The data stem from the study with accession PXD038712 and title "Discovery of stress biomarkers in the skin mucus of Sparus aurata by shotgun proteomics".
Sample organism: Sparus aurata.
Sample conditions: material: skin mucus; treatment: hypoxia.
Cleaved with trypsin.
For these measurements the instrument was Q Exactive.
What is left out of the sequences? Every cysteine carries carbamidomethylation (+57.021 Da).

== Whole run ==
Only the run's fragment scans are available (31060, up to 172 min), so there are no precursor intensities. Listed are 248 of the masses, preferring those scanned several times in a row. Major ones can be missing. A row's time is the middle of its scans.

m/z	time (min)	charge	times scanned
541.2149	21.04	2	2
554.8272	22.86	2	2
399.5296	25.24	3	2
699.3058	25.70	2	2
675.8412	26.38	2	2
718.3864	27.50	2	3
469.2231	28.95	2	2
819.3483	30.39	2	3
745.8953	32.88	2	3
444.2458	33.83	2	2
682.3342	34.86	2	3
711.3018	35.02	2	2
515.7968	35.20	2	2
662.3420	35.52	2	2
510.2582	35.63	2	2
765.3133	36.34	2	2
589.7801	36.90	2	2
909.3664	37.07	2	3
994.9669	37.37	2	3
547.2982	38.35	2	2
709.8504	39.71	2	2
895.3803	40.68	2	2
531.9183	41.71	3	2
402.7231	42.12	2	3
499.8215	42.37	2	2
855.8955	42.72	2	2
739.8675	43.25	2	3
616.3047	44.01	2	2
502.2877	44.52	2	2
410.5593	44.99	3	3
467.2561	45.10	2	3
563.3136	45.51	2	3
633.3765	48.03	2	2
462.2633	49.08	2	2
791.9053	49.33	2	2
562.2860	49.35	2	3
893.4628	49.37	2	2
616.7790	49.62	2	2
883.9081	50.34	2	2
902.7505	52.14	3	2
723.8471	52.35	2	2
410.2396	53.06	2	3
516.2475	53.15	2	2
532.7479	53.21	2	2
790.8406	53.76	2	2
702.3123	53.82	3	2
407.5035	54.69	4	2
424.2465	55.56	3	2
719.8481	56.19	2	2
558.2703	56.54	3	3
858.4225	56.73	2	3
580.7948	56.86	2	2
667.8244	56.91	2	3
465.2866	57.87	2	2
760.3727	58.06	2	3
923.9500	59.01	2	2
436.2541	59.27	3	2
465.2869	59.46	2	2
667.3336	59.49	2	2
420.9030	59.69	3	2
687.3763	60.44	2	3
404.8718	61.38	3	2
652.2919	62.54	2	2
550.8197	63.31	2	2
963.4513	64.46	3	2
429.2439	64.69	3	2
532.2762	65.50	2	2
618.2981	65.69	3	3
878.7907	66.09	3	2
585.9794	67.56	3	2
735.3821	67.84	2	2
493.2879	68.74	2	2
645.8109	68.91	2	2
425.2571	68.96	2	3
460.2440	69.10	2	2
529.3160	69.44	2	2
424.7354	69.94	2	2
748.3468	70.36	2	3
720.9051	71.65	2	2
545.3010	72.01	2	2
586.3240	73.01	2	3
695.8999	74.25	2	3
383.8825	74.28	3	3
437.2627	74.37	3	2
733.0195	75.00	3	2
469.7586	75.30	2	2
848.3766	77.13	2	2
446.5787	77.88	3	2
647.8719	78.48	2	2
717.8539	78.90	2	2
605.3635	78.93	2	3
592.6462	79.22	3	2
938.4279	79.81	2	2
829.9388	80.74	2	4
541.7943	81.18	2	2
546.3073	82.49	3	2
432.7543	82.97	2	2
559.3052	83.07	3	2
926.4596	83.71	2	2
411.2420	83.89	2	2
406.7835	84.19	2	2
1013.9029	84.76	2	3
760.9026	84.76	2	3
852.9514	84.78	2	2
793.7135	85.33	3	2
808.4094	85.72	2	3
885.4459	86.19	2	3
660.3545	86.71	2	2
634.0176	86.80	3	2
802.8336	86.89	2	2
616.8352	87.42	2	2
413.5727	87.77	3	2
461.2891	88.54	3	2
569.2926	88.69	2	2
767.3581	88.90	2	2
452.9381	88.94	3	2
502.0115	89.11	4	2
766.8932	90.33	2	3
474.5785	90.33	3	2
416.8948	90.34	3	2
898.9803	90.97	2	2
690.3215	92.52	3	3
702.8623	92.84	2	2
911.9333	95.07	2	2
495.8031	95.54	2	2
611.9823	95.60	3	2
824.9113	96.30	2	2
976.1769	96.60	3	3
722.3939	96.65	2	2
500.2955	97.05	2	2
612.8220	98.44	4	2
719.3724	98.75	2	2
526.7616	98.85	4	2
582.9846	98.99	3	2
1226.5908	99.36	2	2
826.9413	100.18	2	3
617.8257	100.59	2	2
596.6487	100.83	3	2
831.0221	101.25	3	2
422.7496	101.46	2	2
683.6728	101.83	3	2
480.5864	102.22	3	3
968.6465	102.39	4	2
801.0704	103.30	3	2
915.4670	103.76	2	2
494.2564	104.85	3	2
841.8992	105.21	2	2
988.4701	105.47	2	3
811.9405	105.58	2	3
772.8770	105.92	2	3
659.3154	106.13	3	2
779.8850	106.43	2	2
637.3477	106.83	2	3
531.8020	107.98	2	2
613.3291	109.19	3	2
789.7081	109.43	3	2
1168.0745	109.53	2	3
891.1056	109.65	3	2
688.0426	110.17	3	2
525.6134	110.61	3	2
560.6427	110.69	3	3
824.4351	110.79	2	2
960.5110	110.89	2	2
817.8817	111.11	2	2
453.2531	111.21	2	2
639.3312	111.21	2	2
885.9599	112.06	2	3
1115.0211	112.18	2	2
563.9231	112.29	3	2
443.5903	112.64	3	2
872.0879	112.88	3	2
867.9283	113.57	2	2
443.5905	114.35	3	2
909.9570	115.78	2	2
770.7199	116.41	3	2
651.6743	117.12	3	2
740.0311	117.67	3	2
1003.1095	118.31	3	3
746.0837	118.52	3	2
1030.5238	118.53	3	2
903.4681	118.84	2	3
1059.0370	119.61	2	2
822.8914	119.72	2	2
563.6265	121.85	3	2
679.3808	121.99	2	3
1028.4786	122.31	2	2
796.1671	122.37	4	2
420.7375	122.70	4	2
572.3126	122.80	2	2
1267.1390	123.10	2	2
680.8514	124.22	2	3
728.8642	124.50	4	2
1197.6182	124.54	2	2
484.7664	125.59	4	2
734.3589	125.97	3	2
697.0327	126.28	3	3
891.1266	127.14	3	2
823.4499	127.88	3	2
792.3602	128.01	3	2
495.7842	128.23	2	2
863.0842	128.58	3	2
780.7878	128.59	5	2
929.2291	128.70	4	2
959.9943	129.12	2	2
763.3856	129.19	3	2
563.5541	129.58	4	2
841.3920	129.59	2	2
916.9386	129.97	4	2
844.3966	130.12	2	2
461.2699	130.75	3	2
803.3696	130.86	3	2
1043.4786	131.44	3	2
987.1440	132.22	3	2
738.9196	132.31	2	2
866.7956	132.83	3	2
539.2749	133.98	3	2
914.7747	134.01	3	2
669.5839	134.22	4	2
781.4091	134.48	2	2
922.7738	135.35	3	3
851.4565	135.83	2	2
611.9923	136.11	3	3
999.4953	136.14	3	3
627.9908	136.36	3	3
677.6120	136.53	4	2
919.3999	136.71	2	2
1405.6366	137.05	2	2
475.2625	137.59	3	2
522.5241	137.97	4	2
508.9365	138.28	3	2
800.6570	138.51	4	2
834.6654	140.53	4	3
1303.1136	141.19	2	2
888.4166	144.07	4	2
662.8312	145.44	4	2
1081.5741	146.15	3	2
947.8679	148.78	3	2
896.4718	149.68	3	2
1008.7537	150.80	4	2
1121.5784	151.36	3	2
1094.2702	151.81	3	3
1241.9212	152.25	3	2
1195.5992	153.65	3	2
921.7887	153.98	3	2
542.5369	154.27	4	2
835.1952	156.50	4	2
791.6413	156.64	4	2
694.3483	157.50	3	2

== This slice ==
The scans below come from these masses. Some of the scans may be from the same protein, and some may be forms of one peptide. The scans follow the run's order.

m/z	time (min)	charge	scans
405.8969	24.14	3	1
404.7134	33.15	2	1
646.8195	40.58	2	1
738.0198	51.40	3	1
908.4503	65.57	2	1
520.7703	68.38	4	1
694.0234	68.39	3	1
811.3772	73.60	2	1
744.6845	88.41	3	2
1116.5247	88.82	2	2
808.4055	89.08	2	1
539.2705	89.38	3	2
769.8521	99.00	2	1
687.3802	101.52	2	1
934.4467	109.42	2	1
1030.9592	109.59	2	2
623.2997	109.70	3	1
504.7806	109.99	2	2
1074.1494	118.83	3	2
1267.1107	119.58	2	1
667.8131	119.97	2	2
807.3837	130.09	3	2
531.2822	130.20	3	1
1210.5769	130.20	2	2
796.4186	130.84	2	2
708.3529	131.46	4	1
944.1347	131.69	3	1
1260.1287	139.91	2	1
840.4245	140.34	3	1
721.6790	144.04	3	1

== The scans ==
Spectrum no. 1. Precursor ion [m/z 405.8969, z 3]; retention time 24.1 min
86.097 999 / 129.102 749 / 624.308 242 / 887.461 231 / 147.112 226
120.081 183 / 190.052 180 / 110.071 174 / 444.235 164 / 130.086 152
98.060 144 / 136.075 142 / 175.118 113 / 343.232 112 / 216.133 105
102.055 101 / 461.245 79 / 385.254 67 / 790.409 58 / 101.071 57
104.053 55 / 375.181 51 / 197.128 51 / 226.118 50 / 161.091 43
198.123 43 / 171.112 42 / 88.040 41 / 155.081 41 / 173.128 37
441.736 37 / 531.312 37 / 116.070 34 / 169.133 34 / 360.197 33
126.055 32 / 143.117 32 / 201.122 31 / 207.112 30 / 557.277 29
First choice: ISKPGAMSTPVK
Estimated confidence: very high, 99%
Runners-up: none in contention
Source protein: Zona occludens protein 1 (TJP1, A0A671VA51)
Fragment annotation:
86.097 immonium L/I
129.102 y1-H2O
887.461 y9
147.112 y1
444.235 y9++
130.086 y1-NH3
343.232 y3
216.133 internal SK
790.409 y8
104.053 immonium M
197.128 internal PV
226.118 internal PGA
198.123 internal SK-H2O
155.081 internal PG
173.128 a2
531.312 y5
169.133 internal PV-CO
201.122 b2

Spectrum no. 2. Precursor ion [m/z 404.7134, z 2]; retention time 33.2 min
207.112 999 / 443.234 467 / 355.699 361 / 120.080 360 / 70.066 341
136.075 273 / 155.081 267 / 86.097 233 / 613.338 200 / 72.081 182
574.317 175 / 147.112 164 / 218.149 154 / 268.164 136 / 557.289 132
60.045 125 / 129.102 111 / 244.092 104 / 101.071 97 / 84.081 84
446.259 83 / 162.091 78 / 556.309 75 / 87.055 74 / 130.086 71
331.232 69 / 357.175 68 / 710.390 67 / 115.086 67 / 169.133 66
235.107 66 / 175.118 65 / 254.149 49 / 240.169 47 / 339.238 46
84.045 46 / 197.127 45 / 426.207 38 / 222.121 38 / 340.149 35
First choice: SFQDIAK
Estimated confidence: very high, 99%
Runners-up: none in contention
Source protein: Neoverrucotoxin subunit beta-like (LOC115571480, A0A671Y352)
Fragment annotation:
207.112 a2
120.080 immonium F
86.097 immonium L/I
574.317 y5
147.112 y1
218.149 y2
557.289 y5-NH3
60.045 a1
129.102 y1-H2O
244.092 internal QD
101.071 immonium Q
84.081 immonium K-NH3
446.259 y4
556.309 y5-H2O
130.086 y1-NH3
331.232 y3
357.175 internal QDI
235.107 b2
84.045 immonium Q-NH3

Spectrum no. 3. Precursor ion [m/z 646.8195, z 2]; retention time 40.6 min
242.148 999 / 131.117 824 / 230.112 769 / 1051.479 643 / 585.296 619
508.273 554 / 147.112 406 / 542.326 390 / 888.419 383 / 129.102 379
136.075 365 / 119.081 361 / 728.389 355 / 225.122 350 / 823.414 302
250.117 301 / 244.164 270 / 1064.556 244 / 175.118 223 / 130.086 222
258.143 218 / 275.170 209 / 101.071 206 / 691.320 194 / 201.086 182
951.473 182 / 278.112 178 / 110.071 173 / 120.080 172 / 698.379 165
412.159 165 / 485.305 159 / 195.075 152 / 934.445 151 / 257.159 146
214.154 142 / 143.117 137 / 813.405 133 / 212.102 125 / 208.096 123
First choice: LQYCGEGPIQK
Estimated confidence: very high, 99%
Runners-up: none in contention
Source protein: Zgc:152830 (zgc:152830, A0A671U9K6)
Fragment annotation:
242.148 b2
1051.479 y9
147.112 y1
542.326 y5
888.419 y8
129.102 y1-H2O
136.075 immonium Y
728.389 y7
225.122 b2-NH3
130.086 y1-NH3
258.143 y2-NH3
275.170 y2
101.071 immonium Q
485.305 y4
257.159 y2-H2O
214.154 a2

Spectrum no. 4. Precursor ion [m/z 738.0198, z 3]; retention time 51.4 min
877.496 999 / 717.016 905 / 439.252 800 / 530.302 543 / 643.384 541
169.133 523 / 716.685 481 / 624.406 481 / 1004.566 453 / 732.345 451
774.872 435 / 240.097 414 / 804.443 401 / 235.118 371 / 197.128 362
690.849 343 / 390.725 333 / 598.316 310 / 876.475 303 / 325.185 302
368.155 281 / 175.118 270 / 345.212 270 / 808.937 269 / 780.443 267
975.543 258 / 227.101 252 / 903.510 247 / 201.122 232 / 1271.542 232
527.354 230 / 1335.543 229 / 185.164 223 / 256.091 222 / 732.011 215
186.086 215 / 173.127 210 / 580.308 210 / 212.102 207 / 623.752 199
First choice: QM[Oxidation]ERDESVGESAPHIANIGR
Estimated confidence: high, 90%
Runners-up: none in contention
Source protein: F-actin-capping protein subunit beta (CAPZB, A0A671TJJ0)
Fragment annotation:
877.496 y8
717.016 precursor-CH4SO+++ iso1
439.252 y8++
530.302 y5
643.384 y6
716.685 precursor-CH4SO+++
732.345 precursor-NH3+++
390.725 y7++
175.118 y1
780.443 y7
1271.542 b12-CH4SO
1335.543 b12
732.011 precursor-H2O+++
212.102 b2-CH4SO
623.752 b11-H2O++

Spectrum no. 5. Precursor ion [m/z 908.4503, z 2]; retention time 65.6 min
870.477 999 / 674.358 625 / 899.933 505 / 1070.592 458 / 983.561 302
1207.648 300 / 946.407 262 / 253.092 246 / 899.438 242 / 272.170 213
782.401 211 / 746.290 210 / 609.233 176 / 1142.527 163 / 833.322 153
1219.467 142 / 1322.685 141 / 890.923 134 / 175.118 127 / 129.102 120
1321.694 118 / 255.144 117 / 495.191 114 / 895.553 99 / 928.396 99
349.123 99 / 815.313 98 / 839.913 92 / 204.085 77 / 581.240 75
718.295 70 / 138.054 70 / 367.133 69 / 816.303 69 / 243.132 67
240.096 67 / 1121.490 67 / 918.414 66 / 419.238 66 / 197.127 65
First choice: HDNQNHSLPVPSAFPR
Estimated confidence: very high, 99%
Runners-up: none in contention
Source protein: Neoverrucotoxin subunit beta-like (LOC115571480, A0A671Y352)
Fragment annotation:
870.477 y8
674.358 y6
899.933 precursor-NH3++
1070.592 y10
983.561 y9
1207.648 y11
946.407 b8
253.092 b2
899.438 precursor-H2O++
272.170 y2
782.401 y14++
746.290 b6
609.233 b5
1142.527 b10
833.322 b7
175.118 y1
1321.694 y12
255.144 y2-NH3
495.191 b4
928.396 b8-H2O
349.123 b3-H2O
815.313 b7-H2O
839.913 y15++
581.240 a5
718.295 a6
367.133 b3
816.303 b7-NH3
918.414 a8
419.238 y3
197.127 internal PV

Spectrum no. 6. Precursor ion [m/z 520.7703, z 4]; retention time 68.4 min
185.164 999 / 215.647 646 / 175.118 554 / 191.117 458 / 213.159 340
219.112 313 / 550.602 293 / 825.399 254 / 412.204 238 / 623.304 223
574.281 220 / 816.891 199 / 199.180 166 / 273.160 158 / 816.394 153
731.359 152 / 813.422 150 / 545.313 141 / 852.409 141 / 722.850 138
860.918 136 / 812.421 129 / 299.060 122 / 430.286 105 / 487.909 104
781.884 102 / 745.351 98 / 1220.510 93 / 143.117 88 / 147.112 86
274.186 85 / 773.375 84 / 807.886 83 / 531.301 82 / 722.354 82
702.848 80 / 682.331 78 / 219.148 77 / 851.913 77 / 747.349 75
First choice: LVFASTGPVNRDYDDVRR
Estimated confidence: very high, 99%
Runners-up: none in contention
Source protein: Zgc:152830 (zgc:152830, A0A671U9K6)
Fragment annotation:
185.164 a2
215.647 y3++
175.118 y1
191.117 internal FA-CO
213.159 b2
219.112 internal FA
550.602 y14+++
825.399 y14++
412.204 y6++
623.304 y16+++
574.281 y15+++
816.891 y14-H2O++ iso1
273.160 y4++
816.394 y14-H2O++
731.359 y12++
545.313 y4
852.409 y15-NH3++
722.850 y12-NH3++
860.918 y15++
430.286 y3
487.909 y12+++
781.884 y13++
773.375 y13-NH3++
722.354 y12-H2O++
702.848 y11++
851.913 y15-H2O++

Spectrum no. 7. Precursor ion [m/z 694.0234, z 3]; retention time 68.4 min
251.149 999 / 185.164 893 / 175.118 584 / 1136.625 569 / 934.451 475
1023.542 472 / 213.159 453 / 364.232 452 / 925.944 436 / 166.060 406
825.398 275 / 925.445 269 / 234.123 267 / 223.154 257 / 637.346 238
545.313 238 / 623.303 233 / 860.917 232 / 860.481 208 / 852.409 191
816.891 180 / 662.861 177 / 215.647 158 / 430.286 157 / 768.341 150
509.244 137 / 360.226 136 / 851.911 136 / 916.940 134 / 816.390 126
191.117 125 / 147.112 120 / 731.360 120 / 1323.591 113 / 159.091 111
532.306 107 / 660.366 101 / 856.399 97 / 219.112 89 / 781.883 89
The same neutral mass as scan 6, in a different charge state and at about the same time. The peaks in common include that scan's y3, y3++, y4, y12++, y13++, y14++, y15++ and y16+++.
First choice: LVFASTGPVNRDYDDVRR
Estimated confidence: high, 90%
Runners-up: none in contention
Source protein: Zgc:152830 (zgc:152830, A0A671U9K6)
Fragment annotation:
185.164 a2
175.118 y1
934.451 y16++
213.159 b2
925.944 y16-NH3++
825.398 y14++
925.445 y16-H2O++
545.313 y4
623.303 y16+++
860.917 y15++
852.409 y15-NH3++
816.891 y14-H2O++ iso1
215.647 y3++
430.286 y3
360.226 b3
851.911 y15-H2O++
816.390 y14-H2O++
191.117 internal FA-CO
731.360 y12++
219.112 internal FA
781.883 y13++

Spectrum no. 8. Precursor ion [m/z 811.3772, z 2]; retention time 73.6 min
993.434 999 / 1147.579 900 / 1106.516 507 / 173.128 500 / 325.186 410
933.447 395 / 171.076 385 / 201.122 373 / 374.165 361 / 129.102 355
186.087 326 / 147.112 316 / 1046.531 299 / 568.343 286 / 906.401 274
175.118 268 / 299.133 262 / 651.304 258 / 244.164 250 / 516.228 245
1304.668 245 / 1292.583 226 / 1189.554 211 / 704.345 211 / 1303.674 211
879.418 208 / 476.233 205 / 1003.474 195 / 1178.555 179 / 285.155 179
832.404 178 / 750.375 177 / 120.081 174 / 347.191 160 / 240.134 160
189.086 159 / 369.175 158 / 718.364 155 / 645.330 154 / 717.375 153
First choice: SLEDAISSDTSGHFR
Estimated confidence: very high, 99%
Runners-up: none in contention
Source protein: Annexin (LOC115571266, A0A671XDR7)
Fragment annotation:
993.434 y9
1106.516 y10
173.128 a2
201.122 b2
906.401 y8
175.118 y1
516.228 b5
1292.583 y12
704.345 y6
120.081 immonium F
Likely interfering peptide: STQGVTLTDLQEAEK [z=2] - y1 147.112, b2 189.086, y3 347.191, b4 374.165, y4 476.233, y6 717.375, y7 832.404, y8 933.447, y9 1046.531, y10 1147.579, y12 1303.674

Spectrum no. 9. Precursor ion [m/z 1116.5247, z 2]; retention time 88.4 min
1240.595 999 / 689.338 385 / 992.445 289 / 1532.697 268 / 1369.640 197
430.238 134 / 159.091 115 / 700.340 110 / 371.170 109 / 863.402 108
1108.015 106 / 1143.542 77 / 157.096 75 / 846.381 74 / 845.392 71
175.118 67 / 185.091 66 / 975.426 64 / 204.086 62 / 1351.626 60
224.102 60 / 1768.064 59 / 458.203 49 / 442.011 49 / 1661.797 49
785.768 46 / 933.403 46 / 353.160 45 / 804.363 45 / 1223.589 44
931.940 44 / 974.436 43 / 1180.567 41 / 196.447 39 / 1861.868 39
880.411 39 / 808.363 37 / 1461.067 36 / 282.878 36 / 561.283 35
First choice: SPWSNKYEPPIEDGAMPSAR
Estimated confidence: very high, 99%
Runners-up: none in contention
Source protein: F-actin-capping protein subunit beta (CAPZB, A0A671TJJ0)
Fragment annotation:
1240.595 y12
689.338 y7
992.445 b8
1532.697 y14
1369.640 y13
430.238 y4
159.091 immonium W
700.340 b6
371.170 b3
863.402 b7
1108.015 precursor-NH3++
1143.542 y11
157.096 a2
846.381 b7-NH3
845.392 b7-H2O
175.118 y1
185.091 b2
975.426 b8-NH3
1351.626 y13-H2O
458.203 b4
933.403 y9
353.160 b3-H2O
804.363 y8
974.436 b8-H2O
1861.868 y17
561.283 y5

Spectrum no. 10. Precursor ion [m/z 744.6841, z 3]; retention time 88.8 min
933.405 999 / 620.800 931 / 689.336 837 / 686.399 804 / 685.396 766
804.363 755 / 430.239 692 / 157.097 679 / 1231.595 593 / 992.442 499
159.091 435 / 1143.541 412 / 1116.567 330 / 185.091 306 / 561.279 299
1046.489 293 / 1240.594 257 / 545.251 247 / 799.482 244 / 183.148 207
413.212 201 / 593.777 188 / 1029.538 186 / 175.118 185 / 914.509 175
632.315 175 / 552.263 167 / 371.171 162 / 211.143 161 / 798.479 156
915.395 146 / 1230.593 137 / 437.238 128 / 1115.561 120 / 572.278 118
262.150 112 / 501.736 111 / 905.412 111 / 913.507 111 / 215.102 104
The same neutral mass as scan 9, in a different charge state and at about the same time. Shared peaks include that scan's y1, y4, y5, y7, y8, y9, y11 and y12.
First choice: SPWSNKYEPPIEDGAMPSAR
Estimated confidence: very high, 99%
Runners-up: none in contention
Source protein: F-actin-capping protein subunit beta (CAPZB, A0A671TJJ0)
Fragment annotation:
933.405 y9
620.800 y12++
689.336 y7
804.363 y8
430.239 y4
157.097 a2
992.442 b8
159.091 immonium W
1143.541 y11
185.091 b2
561.279 y5
1046.489 y10
1240.594 y12
545.251 b9++
183.148 internal PI-CO
413.212 y4-NH3
593.777 b10++
175.118 y1
632.315 y6
552.263 internal PPIED
371.171 b3
211.143 internal PI
915.395 y9-H2O
437.238 internal EPPI
572.278 y11++

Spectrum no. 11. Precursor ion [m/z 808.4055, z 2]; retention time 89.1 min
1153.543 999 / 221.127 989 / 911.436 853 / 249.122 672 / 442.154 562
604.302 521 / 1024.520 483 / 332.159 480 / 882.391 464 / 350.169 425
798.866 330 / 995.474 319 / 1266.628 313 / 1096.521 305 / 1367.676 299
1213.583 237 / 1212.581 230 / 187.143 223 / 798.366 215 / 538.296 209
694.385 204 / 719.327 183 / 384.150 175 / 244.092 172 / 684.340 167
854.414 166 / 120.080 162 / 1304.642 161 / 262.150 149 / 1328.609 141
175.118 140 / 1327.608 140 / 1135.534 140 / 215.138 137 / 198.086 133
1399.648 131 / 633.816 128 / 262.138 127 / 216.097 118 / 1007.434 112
First choice: TFTLGTLYDARDDK
Estimated confidence: very high, 99%
Runners-up: none in contention
Source protein: Neoverrucotoxin subunit beta-like (LOC115571480, A0A671Y352)
Fragment annotation:
1153.543 y10
221.127 a2
249.122 b2
604.302 y5
332.159 b3-H2O
882.391 y7
350.169 b3
995.474 y8
1266.628 y11
1096.521 y9
1367.676 y12
187.143 internal TL-CO
719.327 y6
684.340 y12++
120.080 immonium F
1135.534 y10-H2O
215.138 internal TL
633.816 y11++
262.138 y2

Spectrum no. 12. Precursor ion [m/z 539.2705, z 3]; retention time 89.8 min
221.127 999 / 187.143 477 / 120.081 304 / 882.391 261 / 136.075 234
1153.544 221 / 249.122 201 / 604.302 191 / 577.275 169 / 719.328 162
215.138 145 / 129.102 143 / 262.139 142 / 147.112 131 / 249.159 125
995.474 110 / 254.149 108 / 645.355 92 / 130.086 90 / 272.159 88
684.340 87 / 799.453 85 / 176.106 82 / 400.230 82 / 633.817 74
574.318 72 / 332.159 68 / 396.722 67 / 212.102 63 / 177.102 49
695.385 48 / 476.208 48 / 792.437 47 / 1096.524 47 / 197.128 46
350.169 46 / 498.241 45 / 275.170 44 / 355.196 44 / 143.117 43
The same neutral mass as scan 11, at another charge. The peaks in common include that scan's y5, y6, y7, y8, y9, y10, y11++ and y12++.
First choice: TFTLGTLYDARDDK
Estimated confidence: very high, 99%
Runners-up: none in contention
Source protein: Neoverrucotoxin subunit beta-like (LOC115571480, A0A671Y352)
Fragment annotation:
221.127 a2
187.143 internal TL-CO
120.081 immonium F
882.391 y7
136.075 immonium Y
1153.544 y10
249.122 b2
604.302 y5
577.275 y10++
719.328 y6
215.138 internal TL
129.102 y1-H2O
262.139 y2
147.112 y1
995.474 y8
254.149 internal TLG-H2O
130.086 y1-NH3
272.159 internal TLG
684.340 y12++
633.817 y11++
332.159 b3-H2O
1096.524 y9
197.128 internal TL-H2O
350.169 b3
498.241 y8++

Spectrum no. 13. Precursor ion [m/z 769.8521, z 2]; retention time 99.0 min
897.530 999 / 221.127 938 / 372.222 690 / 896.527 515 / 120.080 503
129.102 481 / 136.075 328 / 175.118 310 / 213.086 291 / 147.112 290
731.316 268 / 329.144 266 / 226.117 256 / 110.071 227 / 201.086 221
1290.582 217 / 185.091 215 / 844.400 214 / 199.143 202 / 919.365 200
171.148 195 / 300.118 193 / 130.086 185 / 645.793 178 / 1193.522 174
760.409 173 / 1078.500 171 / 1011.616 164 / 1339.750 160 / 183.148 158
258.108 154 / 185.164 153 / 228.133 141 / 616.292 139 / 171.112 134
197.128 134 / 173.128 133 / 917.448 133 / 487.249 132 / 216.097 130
First choice: TFPDSFIDEDPQK
Estimated confidence: very high, 99%
Runners-up: none in contention
Source protein: SGT1 homolog, MIS12 kinetochore complex assembly cochaperone (SUGT1, A0A671WQ40)
Fragment annotation:
221.127 a2
372.222 y3
120.080 immonium F
129.102 y1-H2O
147.112 y1
731.316 y6
1290.582 y11
844.400 y7
300.118 internal PDS
130.086 y1-NH3
645.793 y11++
1193.522 y10
1078.500 y9
616.292 y5
487.249 y4

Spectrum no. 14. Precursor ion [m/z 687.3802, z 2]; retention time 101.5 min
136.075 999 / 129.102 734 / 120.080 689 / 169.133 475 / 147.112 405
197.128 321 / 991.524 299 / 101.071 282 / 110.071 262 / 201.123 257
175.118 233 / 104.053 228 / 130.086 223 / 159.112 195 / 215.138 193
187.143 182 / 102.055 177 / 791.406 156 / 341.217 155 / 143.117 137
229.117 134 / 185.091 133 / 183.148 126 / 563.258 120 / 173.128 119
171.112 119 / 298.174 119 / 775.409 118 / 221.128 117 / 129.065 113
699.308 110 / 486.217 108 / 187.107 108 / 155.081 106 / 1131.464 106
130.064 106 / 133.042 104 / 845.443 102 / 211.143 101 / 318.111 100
First choice: SVPVTVWM[Oxidation]TPLK
Estimated confidence: high, 90%
Runners-up: none in contention
Source protein: Neoverrucotoxin subunit beta-like (LOC115571480, A0A671Y352)
Fragment annotation:
129.102 y1-H2O
147.112 y1
991.524 y8
104.053 immonium M
130.086 y1-NH3
159.112 a2
791.406 y6
187.107 b2

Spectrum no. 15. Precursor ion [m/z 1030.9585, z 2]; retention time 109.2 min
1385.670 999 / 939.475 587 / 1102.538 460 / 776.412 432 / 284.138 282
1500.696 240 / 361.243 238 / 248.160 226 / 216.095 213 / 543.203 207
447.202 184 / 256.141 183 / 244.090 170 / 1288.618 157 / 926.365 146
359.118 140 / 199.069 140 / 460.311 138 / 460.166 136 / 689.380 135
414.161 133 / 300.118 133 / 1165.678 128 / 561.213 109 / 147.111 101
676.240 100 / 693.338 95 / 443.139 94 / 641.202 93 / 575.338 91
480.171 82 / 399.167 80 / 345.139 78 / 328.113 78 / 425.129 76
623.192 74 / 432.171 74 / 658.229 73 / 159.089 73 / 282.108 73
First choice: ESTNEDPWYYSNDVLTK
Estimated confidence: very high, 99%
Runners-up: none in contention
Source protein: Neoverrucotoxin subunit beta-like (LOC115571480, A0A671Y352)
Fragment annotation:
1385.670 y11
939.475 y8
1102.538 y9
776.412 y7
284.138 internal PW
1500.696 y12
361.243 y3
248.160 y2
216.095 internal TN
543.203 b5-H2O
447.202 internal PWY
256.141 internal PW-CO
244.090 internal NE
1288.618 y10
359.118 internal NED
199.069 b2-H2O
460.311 y4
460.166 internal TNED
689.380 y6
414.161 b4-H2O
300.118 b3-H2O
561.213 b5
147.111 y1
676.240 b6
693.338 y11++
575.338 y5
480.171 internal YSND
399.167 internal DPW
345.139 internal TNE
432.171 b4
658.229 b6-H2O
159.089 immonium W

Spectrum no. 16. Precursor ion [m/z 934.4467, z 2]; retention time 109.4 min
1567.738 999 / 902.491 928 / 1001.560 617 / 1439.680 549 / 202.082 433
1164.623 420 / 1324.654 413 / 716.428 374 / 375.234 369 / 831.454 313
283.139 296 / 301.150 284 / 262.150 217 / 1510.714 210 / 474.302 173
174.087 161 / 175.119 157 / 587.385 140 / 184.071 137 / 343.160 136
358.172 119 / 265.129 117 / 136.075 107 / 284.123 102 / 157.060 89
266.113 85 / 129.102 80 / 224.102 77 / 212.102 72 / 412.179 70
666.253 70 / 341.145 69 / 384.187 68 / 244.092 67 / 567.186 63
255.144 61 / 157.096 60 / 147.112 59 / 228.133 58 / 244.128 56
First choice: NSVGADCYVADELVLSR
Estimated confidence: very high, 99%
Runners-up: none in contention
Source protein: Zgc:152830 (zgc:152830, A0A671U9K6)
Fragment annotation:
1567.738 y14
902.491 y8
1001.560 y9
1439.680 y12
202.082 b2
1164.623 y10
1324.654 y11
716.428 y6
375.234 y3
831.454 y7
283.139 b3-H2O
301.150 b3
262.150 y2
1510.714 y13
474.302 y4
174.087 a2
175.119 y1
587.385 y5
184.071 b2-H2O
343.160 internal VGAD
358.172 b4
136.075 immonium Y
284.123 b3-NH3
129.102 internal VG-CO
412.179 b5-NH3
341.145 b4-NH3
244.092 internal GAD
157.096 internal VG
228.133 internal VGA
244.128 internal SVG

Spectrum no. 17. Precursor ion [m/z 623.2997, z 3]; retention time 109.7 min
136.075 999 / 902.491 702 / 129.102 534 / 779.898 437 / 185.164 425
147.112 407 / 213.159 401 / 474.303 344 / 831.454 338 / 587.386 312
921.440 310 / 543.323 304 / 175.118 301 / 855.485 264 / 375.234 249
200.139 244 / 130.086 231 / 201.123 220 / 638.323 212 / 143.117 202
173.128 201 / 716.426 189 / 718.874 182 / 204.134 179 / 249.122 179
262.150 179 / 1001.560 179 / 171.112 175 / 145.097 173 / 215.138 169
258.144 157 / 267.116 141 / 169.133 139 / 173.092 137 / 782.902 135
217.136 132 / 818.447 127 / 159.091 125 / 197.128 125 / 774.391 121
Same neutral mass as scan 16, in a different charge state and at about the same time. Shared peaks include that scan's y2, y3, y4, y5, y6, y7, y8 and y9.
First choice: NSVGADCYVADELVLSR
Estimated confidence: very high, 99%
Runners-up: none in contention
Source protein: Zgc:152830 (zgc:152830, A0A671U9K6)
Fragment annotation:
136.075 immonium Y
902.491 y8
474.303 y4
831.454 y7
587.386 y5
175.118 y1
375.234 y3
716.426 y6
262.150 y2
1001.560 y9

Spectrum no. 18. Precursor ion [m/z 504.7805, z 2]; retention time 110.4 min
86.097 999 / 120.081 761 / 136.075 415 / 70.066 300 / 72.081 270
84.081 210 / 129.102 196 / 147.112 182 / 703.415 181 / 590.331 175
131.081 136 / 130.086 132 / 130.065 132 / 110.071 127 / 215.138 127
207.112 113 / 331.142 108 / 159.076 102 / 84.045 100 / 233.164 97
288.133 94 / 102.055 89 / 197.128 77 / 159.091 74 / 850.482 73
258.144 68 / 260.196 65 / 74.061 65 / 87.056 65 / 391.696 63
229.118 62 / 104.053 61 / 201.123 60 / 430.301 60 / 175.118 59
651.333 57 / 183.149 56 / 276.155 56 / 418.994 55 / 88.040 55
First choice: ASFLCGLIK
Estimated confidence: very high, 99%
Runners-up: none in contention
Source protein: Neoverrucotoxin subunit beta-like (LOC115571480, A0A671Y352)
Fragment annotation:
86.097 immonium L/I
120.081 immonium F
84.081 immonium K-NH3
129.102 y1-H2O
147.112 y1
703.415 y6
590.331 y5
131.081 a2
130.086 y1-NH3
331.142 internal LCG
159.076 b2
288.133 b3-H2O
850.482 y7
260.196 y2
430.301 y4

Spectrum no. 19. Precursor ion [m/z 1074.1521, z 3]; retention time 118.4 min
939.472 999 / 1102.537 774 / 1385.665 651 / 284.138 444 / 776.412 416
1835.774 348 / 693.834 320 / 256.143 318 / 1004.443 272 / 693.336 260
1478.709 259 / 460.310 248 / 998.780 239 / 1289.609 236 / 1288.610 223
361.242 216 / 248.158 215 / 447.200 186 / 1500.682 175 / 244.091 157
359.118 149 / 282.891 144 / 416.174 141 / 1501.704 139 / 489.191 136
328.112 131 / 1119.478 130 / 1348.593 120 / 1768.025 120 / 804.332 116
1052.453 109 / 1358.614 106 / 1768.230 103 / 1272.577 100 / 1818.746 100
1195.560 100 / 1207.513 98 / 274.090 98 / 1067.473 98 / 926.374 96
Compared with scan 15, this peptide measures about 1159.53 Da heavier. The peaks in common include that scan's y4, y7, y8, y9, y10, y11, y11++ and y12. Moved by the same mass: scan 15's b6 to 1835.774 (b17 here).
First choice: GSTNEDLDSLKESTNEDPWYYSNDVLTK
Estimated confidence: high, 90%
Runners-up: none in contention
Source protein: Neoverrucotoxin subunit beta-like (LOC115571480, A0A671Y352)
Fragment annotation:
939.472 y8
1102.537 y9
1385.665 y11
284.138 internal PW
776.412 y7
1835.774 b17
693.834 y11++ iso1
256.143 internal PW-CO
693.336 y11++
460.310 y4
1289.609 y10 iso1
1288.610 y10
361.242 y3
248.158 y2
447.200 internal PWY
1500.682 y12
244.091 internal NE
359.118 internal NED
416.174 internal SNDV
489.191 b5
1358.614 b13-H2O
1818.746 b17-NH3

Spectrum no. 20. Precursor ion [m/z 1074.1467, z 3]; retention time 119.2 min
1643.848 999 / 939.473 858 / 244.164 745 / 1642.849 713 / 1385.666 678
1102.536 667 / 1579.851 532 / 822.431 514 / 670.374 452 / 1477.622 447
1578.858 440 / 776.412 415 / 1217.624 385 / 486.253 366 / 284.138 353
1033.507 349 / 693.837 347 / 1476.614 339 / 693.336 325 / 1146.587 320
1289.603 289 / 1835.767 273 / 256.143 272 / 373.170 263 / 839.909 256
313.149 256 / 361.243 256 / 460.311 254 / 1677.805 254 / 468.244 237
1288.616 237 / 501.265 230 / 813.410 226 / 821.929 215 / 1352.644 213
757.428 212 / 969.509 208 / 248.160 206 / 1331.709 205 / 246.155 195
The same precursor as scan 19. Shared peaks include that scan's y3, y4, y7, y8, y9, y10, y11 and y11++.
First choice: GSTNEDLDSLKESTNEDPWYYSNDVLTK
Estimated confidence: high, 90%
Runners-up: none in contention
Source protein: Neoverrucotoxin subunit beta-like (LOC115571480, A0A671Y352)
Fragment annotation:
939.473 y8
1385.666 y11
1102.536 y9
776.412 y7
693.837 y11++ iso1
693.336 y11++
1835.767 b17
361.243 y3
460.311 y4
1288.616 y10
248.160 y2

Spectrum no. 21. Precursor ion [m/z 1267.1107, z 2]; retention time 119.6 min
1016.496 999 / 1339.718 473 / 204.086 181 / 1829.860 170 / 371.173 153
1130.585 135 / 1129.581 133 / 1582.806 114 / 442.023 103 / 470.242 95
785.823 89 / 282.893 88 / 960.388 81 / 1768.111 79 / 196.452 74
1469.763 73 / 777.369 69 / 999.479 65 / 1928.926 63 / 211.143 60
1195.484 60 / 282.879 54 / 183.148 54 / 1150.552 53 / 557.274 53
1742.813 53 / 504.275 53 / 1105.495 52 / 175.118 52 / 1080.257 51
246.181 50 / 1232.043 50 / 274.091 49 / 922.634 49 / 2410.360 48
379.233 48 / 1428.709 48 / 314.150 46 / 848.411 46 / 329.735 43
First choice: FSPLCVSCNEPIIPAAGSEETVR
Estimated confidence: very high, 99%
Runners-up: none in contention
Source protein: Zyxin (zyx, A0A671WFN3)
Fragment annotation:
1016.496 y10
1339.718 y13
1829.860 y17
371.173 internal PLC
1130.585 y11 iso1
1129.581 y11
1582.806 y15
470.242 internal PLCV
777.369 y7
999.479 y10-NH3
1928.926 y18
211.143 internal PL
183.148 internal PL-CO
557.274 internal PLCVS
1742.813 y16
504.275 y4
175.118 y1
314.150 b3-H2O
848.411 y8

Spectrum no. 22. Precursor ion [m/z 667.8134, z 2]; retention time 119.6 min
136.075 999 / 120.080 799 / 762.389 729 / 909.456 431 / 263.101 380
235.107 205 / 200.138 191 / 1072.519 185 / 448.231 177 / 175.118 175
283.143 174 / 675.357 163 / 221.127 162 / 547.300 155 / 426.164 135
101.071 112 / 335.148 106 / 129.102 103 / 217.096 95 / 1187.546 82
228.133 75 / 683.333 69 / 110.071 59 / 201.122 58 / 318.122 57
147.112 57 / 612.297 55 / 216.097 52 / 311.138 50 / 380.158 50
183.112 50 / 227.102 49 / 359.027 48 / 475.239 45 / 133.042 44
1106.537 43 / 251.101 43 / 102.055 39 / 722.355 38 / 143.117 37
First choice: FDYFSQVLCR
Estimated confidence: very high, 99%
Runners-up: none in contention
Source protein: Neoverrucotoxin subunit beta-like (LOC115571480, A0A671Y352)
Fragment annotation:
136.075 immonium Y
120.080 immonium F
762.389 y6
909.456 y7
263.101 b2
235.107 a2
200.138 internal QV-CO
1072.519 y8
448.231 y3
175.118 y1
283.143 internal YF-CO
675.357 y5
547.300 y4
426.164 b3
101.071 immonium Q
335.148 y2
1187.546 y9
228.133 internal QV
318.122 y2-NH3
216.097 internal SQ
311.138 internal YF
133.042 immonium C(cam)

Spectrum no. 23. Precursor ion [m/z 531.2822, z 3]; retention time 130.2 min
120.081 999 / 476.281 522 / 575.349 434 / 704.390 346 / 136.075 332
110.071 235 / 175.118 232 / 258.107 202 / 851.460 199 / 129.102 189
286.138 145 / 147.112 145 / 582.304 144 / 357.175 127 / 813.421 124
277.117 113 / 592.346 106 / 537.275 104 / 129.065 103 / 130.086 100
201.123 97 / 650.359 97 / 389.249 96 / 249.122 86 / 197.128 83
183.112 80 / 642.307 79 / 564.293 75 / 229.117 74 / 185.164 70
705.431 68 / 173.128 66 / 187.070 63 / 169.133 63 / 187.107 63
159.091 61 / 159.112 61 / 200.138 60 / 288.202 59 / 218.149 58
First choice: AGEVLGDVFEVSTIR
Estimated confidence: very high, 99%
Runners-up: none in contention
Source protein: Zgc:152830 (zgc:152830, A0A671U9K6)
Fragment annotation:
120.081 immonium F
476.281 y4
575.349 y5
704.390 y6
175.118 y1
258.107 b3
851.460 y7
286.138 internal GEV
357.175 b4
277.117 internal FE
129.065 b2
201.123 internal EV-CO
389.249 y3
249.122 internal FE-CO
642.307 b7
229.117 internal EV
187.070 internal GE
187.107 internal VS
159.112 internal VS-CO
288.202 y2

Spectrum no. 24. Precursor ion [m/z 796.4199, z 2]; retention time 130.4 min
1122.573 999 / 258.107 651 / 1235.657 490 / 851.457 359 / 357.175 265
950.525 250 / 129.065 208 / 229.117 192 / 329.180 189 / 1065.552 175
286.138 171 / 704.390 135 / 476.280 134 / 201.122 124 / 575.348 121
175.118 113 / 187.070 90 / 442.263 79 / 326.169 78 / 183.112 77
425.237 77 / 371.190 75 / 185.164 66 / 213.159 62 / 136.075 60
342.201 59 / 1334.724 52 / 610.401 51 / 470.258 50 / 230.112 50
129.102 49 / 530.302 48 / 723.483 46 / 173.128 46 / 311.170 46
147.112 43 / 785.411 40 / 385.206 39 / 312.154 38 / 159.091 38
The same neutral mass as scan 23, at another charge and at about the same time. The peaks in common include that scan's b2, b3, b4, y1, y4, y5, y6 and y7.
First choice: AGEVLGDVFEVSTIR
Estimated confidence: very high, 99%
Runners-up: none in contention
Source protein: Zgc:152830 (zgc:152830, A0A671U9K6)
Fragment annotation:
1122.573 y10
258.107 b3
1235.657 y11
851.457 y7
357.175 b4
950.525 y8
129.065 b2
229.117 internal EV
329.180 a4
1065.552 y9
286.138 internal GEV
704.390 y6
476.280 y4
201.122 internal EV-CO
575.348 y5
175.118 y1
187.070 internal GE
442.263 a5
185.164 internal VL-CO
213.159 internal VL
342.201 internal EVL
1334.724 y12
470.258 b5
230.112 a3
385.206 internal VLGD

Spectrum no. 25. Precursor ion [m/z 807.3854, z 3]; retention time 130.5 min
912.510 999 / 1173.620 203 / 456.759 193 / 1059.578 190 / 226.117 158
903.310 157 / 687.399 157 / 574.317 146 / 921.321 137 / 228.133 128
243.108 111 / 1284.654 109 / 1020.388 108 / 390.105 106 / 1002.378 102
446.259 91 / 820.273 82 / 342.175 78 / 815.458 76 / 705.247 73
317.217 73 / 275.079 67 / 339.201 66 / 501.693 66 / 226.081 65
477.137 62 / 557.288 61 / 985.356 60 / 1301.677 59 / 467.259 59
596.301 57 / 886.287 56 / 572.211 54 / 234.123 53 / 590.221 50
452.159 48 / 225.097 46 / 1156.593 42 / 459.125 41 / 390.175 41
First choice: CNDSLDDTVVQNFPQIQEGLK
Estimated confidence: very high, 99%
Runners-up: none in contention
Source protein: Neoverrucotoxin subunit beta-like (LOC115571480, A0A671Y352)
Fragment annotation:
912.510 y8
1173.620 y10
456.759 y8++
1059.578 y9
226.117 internal PQ
903.310 b8-H2O
687.399 y6
574.317 y5
921.321 b8
228.133 internal VQ
243.108 internal QN
1284.654 y11-NH3
1020.388 b9
390.105 b3
1002.378 b9-H2O
446.259 y4
820.273 b7
342.175 internal VQN
815.458 y7
705.247 b6
317.217 y3
275.079 b2
339.201 internal PQI
477.137 b4
557.288 y5-NH3
1301.677 y11
467.259 internal PQIQ
596.301 internal PQIQE
572.211 b5-H2O
590.221 b5
1156.593 y10-NH3
459.125 b4-H2O
390.175 internal QNF

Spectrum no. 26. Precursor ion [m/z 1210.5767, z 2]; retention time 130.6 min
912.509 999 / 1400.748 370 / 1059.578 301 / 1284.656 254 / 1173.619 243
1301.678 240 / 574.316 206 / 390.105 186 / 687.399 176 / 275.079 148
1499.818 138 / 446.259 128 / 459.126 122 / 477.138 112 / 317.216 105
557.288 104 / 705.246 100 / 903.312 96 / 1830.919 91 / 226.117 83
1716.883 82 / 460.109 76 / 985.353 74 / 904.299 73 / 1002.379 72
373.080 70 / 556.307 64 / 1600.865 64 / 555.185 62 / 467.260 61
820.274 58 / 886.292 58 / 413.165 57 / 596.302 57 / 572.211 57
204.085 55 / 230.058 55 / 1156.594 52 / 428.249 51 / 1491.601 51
The same neutral mass as scan 25, in a different charge state and at about the same time. The peaks in common include that scan's y3, y4, y5, y6, y8, y9, y10 and y11.
First choice: CNDSLDDTVVQNFPQIQEGLK
Estimated confidence: very high, 99%
Runners-up: none in contention
Source protein: Neoverrucotoxin subunit beta-like (LOC115571480, A0A671Y352)
Fragment annotation:
912.509 y8
1400.748 y12
1059.578 y9
1284.656 y11-NH3
1173.619 y10
1301.678 y11
574.316 y5
390.105 b3
687.399 y6
275.079 b2
1499.818 y13
446.259 y4
459.126 b4-H2O
477.138 b4
317.216 y3
557.288 y5-NH3
705.246 b6
903.312 b8-H2O
1830.919 y16
226.117 internal PQ
460.109 b4-NH3
904.299 b8-NH3
1002.379 b9-H2O
373.080 b3-NH3
556.307 y5-H2O
1600.865 y14
467.260 internal PQIQ
820.274 b7
596.302 internal PQIQE
572.211 b5-H2O
1156.594 y10-NH3
428.249 y4-H2O
1491.601 b13-NH3

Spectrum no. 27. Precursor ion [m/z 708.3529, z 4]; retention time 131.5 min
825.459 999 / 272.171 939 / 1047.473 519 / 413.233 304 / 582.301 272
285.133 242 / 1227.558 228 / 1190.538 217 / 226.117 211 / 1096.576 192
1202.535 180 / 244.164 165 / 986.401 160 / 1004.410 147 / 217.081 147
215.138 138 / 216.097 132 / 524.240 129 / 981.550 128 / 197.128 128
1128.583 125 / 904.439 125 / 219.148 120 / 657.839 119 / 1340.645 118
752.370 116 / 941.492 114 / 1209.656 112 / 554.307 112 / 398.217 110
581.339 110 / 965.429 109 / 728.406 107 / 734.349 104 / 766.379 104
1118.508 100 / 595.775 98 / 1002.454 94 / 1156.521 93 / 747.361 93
First choice: DTSDKPADSSFQGITALDGVPFSLHPK
Estimated confidence: high, 90%
Runners-up: none in contention
Source protein: Multivesicular body subunit 12A (mvb12a, A0A671WEV6)
Fragment annotation:
825.459 y7
413.233 y7++
582.301 internal PFSLH
1096.576 y10
244.164 y2
986.401 b10-H2O
1004.410 b10
217.081 b2
981.550 y9
1209.656 y11
581.339 y5
728.406 y6

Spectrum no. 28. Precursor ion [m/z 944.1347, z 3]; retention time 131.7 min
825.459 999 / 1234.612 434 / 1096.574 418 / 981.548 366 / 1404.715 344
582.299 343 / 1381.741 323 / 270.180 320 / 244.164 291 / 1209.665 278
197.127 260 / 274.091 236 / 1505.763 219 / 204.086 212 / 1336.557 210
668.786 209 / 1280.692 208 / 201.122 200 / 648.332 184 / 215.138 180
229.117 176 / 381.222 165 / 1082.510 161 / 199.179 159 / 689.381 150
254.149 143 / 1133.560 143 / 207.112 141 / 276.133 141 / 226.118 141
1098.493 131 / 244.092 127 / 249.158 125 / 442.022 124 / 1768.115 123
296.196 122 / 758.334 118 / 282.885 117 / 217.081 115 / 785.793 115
Same neutral mass as scan 27, at another charge and at about the same time. The peaks in common include scan 27's b2, y2, y7, y9, y10 and y11.
First choice: DTSDKPADSSFQGITALDGVPFSLHPK
Estimated confidence: high, 90%
Runners-up: none in contention
Source protein: Multivesicular body subunit 12A (mvb12a, A0A671WEV6)
Fragment annotation:
825.459 y7
1096.574 y10
981.548 y9
582.299 internal PFSLH
1381.741 y13
244.164 y2
1209.665 y11
197.127 internal VP
1336.557 b13
668.786 b13++
1280.692 y12
201.122 internal SL
215.138 internal IT
229.117 internal LD
381.222 y3
254.149 internal GVP
276.133 internal FQ
217.081 b2

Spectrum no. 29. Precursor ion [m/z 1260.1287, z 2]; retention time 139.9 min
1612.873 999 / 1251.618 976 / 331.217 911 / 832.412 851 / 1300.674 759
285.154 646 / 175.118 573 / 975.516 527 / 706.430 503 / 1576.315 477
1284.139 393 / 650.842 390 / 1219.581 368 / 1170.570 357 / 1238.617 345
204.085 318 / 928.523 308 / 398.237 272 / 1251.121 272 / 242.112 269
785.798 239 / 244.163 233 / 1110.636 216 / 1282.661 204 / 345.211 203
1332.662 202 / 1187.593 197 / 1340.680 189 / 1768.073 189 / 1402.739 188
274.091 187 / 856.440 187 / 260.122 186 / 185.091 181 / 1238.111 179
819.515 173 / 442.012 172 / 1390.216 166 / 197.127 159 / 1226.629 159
First choice: NGILLTEDFTDIPDVETVTDRR
Estimated confidence: high, 90%
Runners-up: none in contention
Source protein: Neoverrucotoxin subunit beta-like (LOC115571480, A0A671Y352)
Fragment annotation:
1251.618 precursor-NH3++
331.217 y2
832.412 y14++
1300.674 y11
285.154 b3
175.118 y1
975.516 y8
650.842 y11++
1219.581 b11
1170.570 y10-NH3
398.237 b4
1251.121 precursor-H2O++
1282.661 y11-H2O
1332.662 b12
1187.593 y10
856.440 b8

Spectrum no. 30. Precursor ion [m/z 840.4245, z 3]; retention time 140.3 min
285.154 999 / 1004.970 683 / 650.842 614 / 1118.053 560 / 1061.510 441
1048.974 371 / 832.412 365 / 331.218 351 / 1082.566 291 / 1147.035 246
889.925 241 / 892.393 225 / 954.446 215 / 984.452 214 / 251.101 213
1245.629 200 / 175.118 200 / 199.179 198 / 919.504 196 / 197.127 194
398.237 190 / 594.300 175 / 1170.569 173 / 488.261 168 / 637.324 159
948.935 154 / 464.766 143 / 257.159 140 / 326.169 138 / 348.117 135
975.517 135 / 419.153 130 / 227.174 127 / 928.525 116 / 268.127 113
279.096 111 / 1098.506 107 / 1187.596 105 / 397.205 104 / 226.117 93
Same neutral mass as scan 29, in a different charge state and at about the same time. Recurring here: that scan's b3, b4, y1, y2, y8, y10, y11++ and y14++.
First choice: NGILLTEDFTDIPDVETVTDRR
Estimated confidence: very high, 99%
Runners-up: none in contention
Source protein: Neoverrucotoxin subunit beta-like (LOC115571480, A0A671Y352)
Fragment annotation:
285.154 b3
1004.970 y17++
650.842 y11++
1118.053 y19++
1061.510 y18++
832.412 y14++
331.218 y2
889.925 y15++
954.446 y16++
175.118 y1
199.179 internal IL-CO
398.237 b4
594.300 y10++
1170.569 y10-NH3
488.261 y8++
257.159 a3
326.169 internal DIP
975.517 y8
227.174 internal IL
268.127 b3-NH3
1187.596 y10

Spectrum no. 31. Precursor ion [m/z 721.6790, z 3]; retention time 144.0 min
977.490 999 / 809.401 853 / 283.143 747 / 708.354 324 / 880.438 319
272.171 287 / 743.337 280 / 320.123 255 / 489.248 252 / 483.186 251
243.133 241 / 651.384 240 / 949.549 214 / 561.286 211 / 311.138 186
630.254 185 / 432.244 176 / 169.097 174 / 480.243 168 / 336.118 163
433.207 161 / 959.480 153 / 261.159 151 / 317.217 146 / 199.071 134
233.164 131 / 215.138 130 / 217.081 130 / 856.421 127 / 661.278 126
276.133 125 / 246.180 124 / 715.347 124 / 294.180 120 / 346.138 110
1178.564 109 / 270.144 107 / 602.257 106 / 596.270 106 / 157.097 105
First choice: FYGDFILESNPATFEDAVK
Estimated confidence: very high, 99%
Runners-up: none in contention
Source protein: Neoverrucotoxin subunit beta-like (LOC115571480, A0A671Y352)
Fragment annotation:
977.490 y9
809.401 y7
283.143 a2
708.354 y6
880.438 y8
743.337 b6
320.123 internal GDF
489.248 y9++
483.186 b4
243.133 internal LE
561.286 y5
311.138 b2
630.254 b5
432.244 y4
169.097 internal PA
480.243 y9-H2O++
336.118 internal YGD
433.207 internal GDFI
959.480 y9-H2O
261.159 internal FI
317.217 y3
199.071 internal ES-H2O
233.164 internal FI-CO
215.138 internal LE-CO
217.081 internal ES
856.421 b7
661.278 internal PATFED
246.180 y2
715.347 a6
1178.564 y11
270.144 internal PAT
602.257 a5

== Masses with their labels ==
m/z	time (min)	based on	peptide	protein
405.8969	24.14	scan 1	ISKPGAMSTPVK	TJP1
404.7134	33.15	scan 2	SFQDIAK	Neoverrucotoxin subunit beta-like (A0A671Y352)
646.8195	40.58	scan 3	LQYCGEGPIQK	Zgc:152830 (A0A671U9K6)
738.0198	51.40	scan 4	QM[Oxidation]ERDESVGESAPHIANIGR	CAPZB
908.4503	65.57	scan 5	HDNQNHSLPVPSAFPR	Neoverrucotoxin subunit beta-like (A0A671Y352)
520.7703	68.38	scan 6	LVFASTGPVNRDYDDVRR	Zgc:152830 (A0A671U9K6)
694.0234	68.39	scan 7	LVFASTGPVNRDYDDVRR	Zgc:152830 (A0A671U9K6)
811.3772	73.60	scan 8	SLEDAISSDTSGHFR	Annexin (A0A671XDR7)
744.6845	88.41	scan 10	SPWSNKYEPPIEDGAMPSAR	CAPZB
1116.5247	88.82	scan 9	SPWSNKYEPPIEDGAMPSAR	CAPZB
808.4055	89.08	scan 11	TFTLGTLYDARDDK	Neoverrucotoxin subunit beta-like (A0A671Y352)
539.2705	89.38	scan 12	TFTLGTLYDARDDK	Neoverrucotoxin subunit beta-like (A0A671Y352)
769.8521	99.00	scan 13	TFPDSFIDEDPQK	SUGT1
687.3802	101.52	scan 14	SVPVTVWM[Oxidation]TPLK	Neoverrucotoxin subunit beta-like (A0A671Y352)
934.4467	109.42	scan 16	NSVGADCYVADELVLSR	Zgc:152830 (A0A671U9K6)
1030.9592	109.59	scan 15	ESTNEDPWYYSNDVLTK	Neoverrucotoxin subunit beta-like (A0A671Y352)
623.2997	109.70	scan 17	NSVGADCYVADELVLSR	Zgc:152830 (A0A671U9K6)
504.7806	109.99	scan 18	ASFLCGLIK	Neoverrucotoxin subunit beta-like (A0A671Y352)
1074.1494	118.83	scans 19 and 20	GSTNEDLDSLKESTNEDPWYYSNDVLTK	Neoverrucotoxin subunit beta-like (A0A671Y352)
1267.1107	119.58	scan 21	FSPLCVSCNEPIIPAAGSEETVR	zyx
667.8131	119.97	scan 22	FDYFSQVLCR	Neoverrucotoxin subunit beta-like (A0A671Y352)
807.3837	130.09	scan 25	CNDSLDDTVVQNFPQIQEGLK	Neoverrucotoxin subunit beta-like (A0A671Y352)
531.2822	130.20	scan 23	AGEVLGDVFEVSTIR	Zgc:152830 (A0A671U9K6)
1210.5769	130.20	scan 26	CNDSLDDTVVQNFPQIQEGLK	Neoverrucotoxin subunit beta-like (A0A671Y352)
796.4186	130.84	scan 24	AGEVLGDVFEVSTIR	Zgc:152830 (A0A671U9K6)
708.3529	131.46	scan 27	DTSDKPADSSFQGITALDGVPFSLHPK	mvb12a
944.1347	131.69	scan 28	DTSDKPADSSFQGITALDGVPFSLHPK	mvb12a
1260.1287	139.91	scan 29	NGILLTEDFTDIPDVETVTDRR	Neoverrucotoxin subunit beta-like (A0A671Y352)
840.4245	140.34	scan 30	NGILLTEDFTDIPDVETVTDRR	Neoverrucotoxin subunit beta-like (A0A671Y352)
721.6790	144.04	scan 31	FYGDFILESNPATFEDAVK	Neoverrucotoxin subunit beta-like (A0A671Y352)

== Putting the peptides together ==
- Scans 2, 5, 11, 12, 14, 15, 18, 19, 20, 22, 25, 26, 29, 30 and 31: 11 peptides of Neoverrucotoxin subunit beta-like (LOC115571480, A0A671Y352). These scans cover residues 15-28, 72-80, 203-221, 237-248, 283-303, 426-453, 460-466, 496-517, 562-571 and 634-649 of its 701 residues.
- Scans 3, 6, 7, 16, 17, 23 and 24: 4 peptides of Zgc:152830 (zgc:152830, A0A671U9K6). These scans cover residues 70-87, 247-257, 320-336 and 412-426 of its 517 residues.
- Scans 4, 9 and 10: 2 peptides of F-actin-capping protein subunit beta (CAPZB, A0A671TJJ0). These scans cover residues 81-100 and 204-223 of its 280 residues.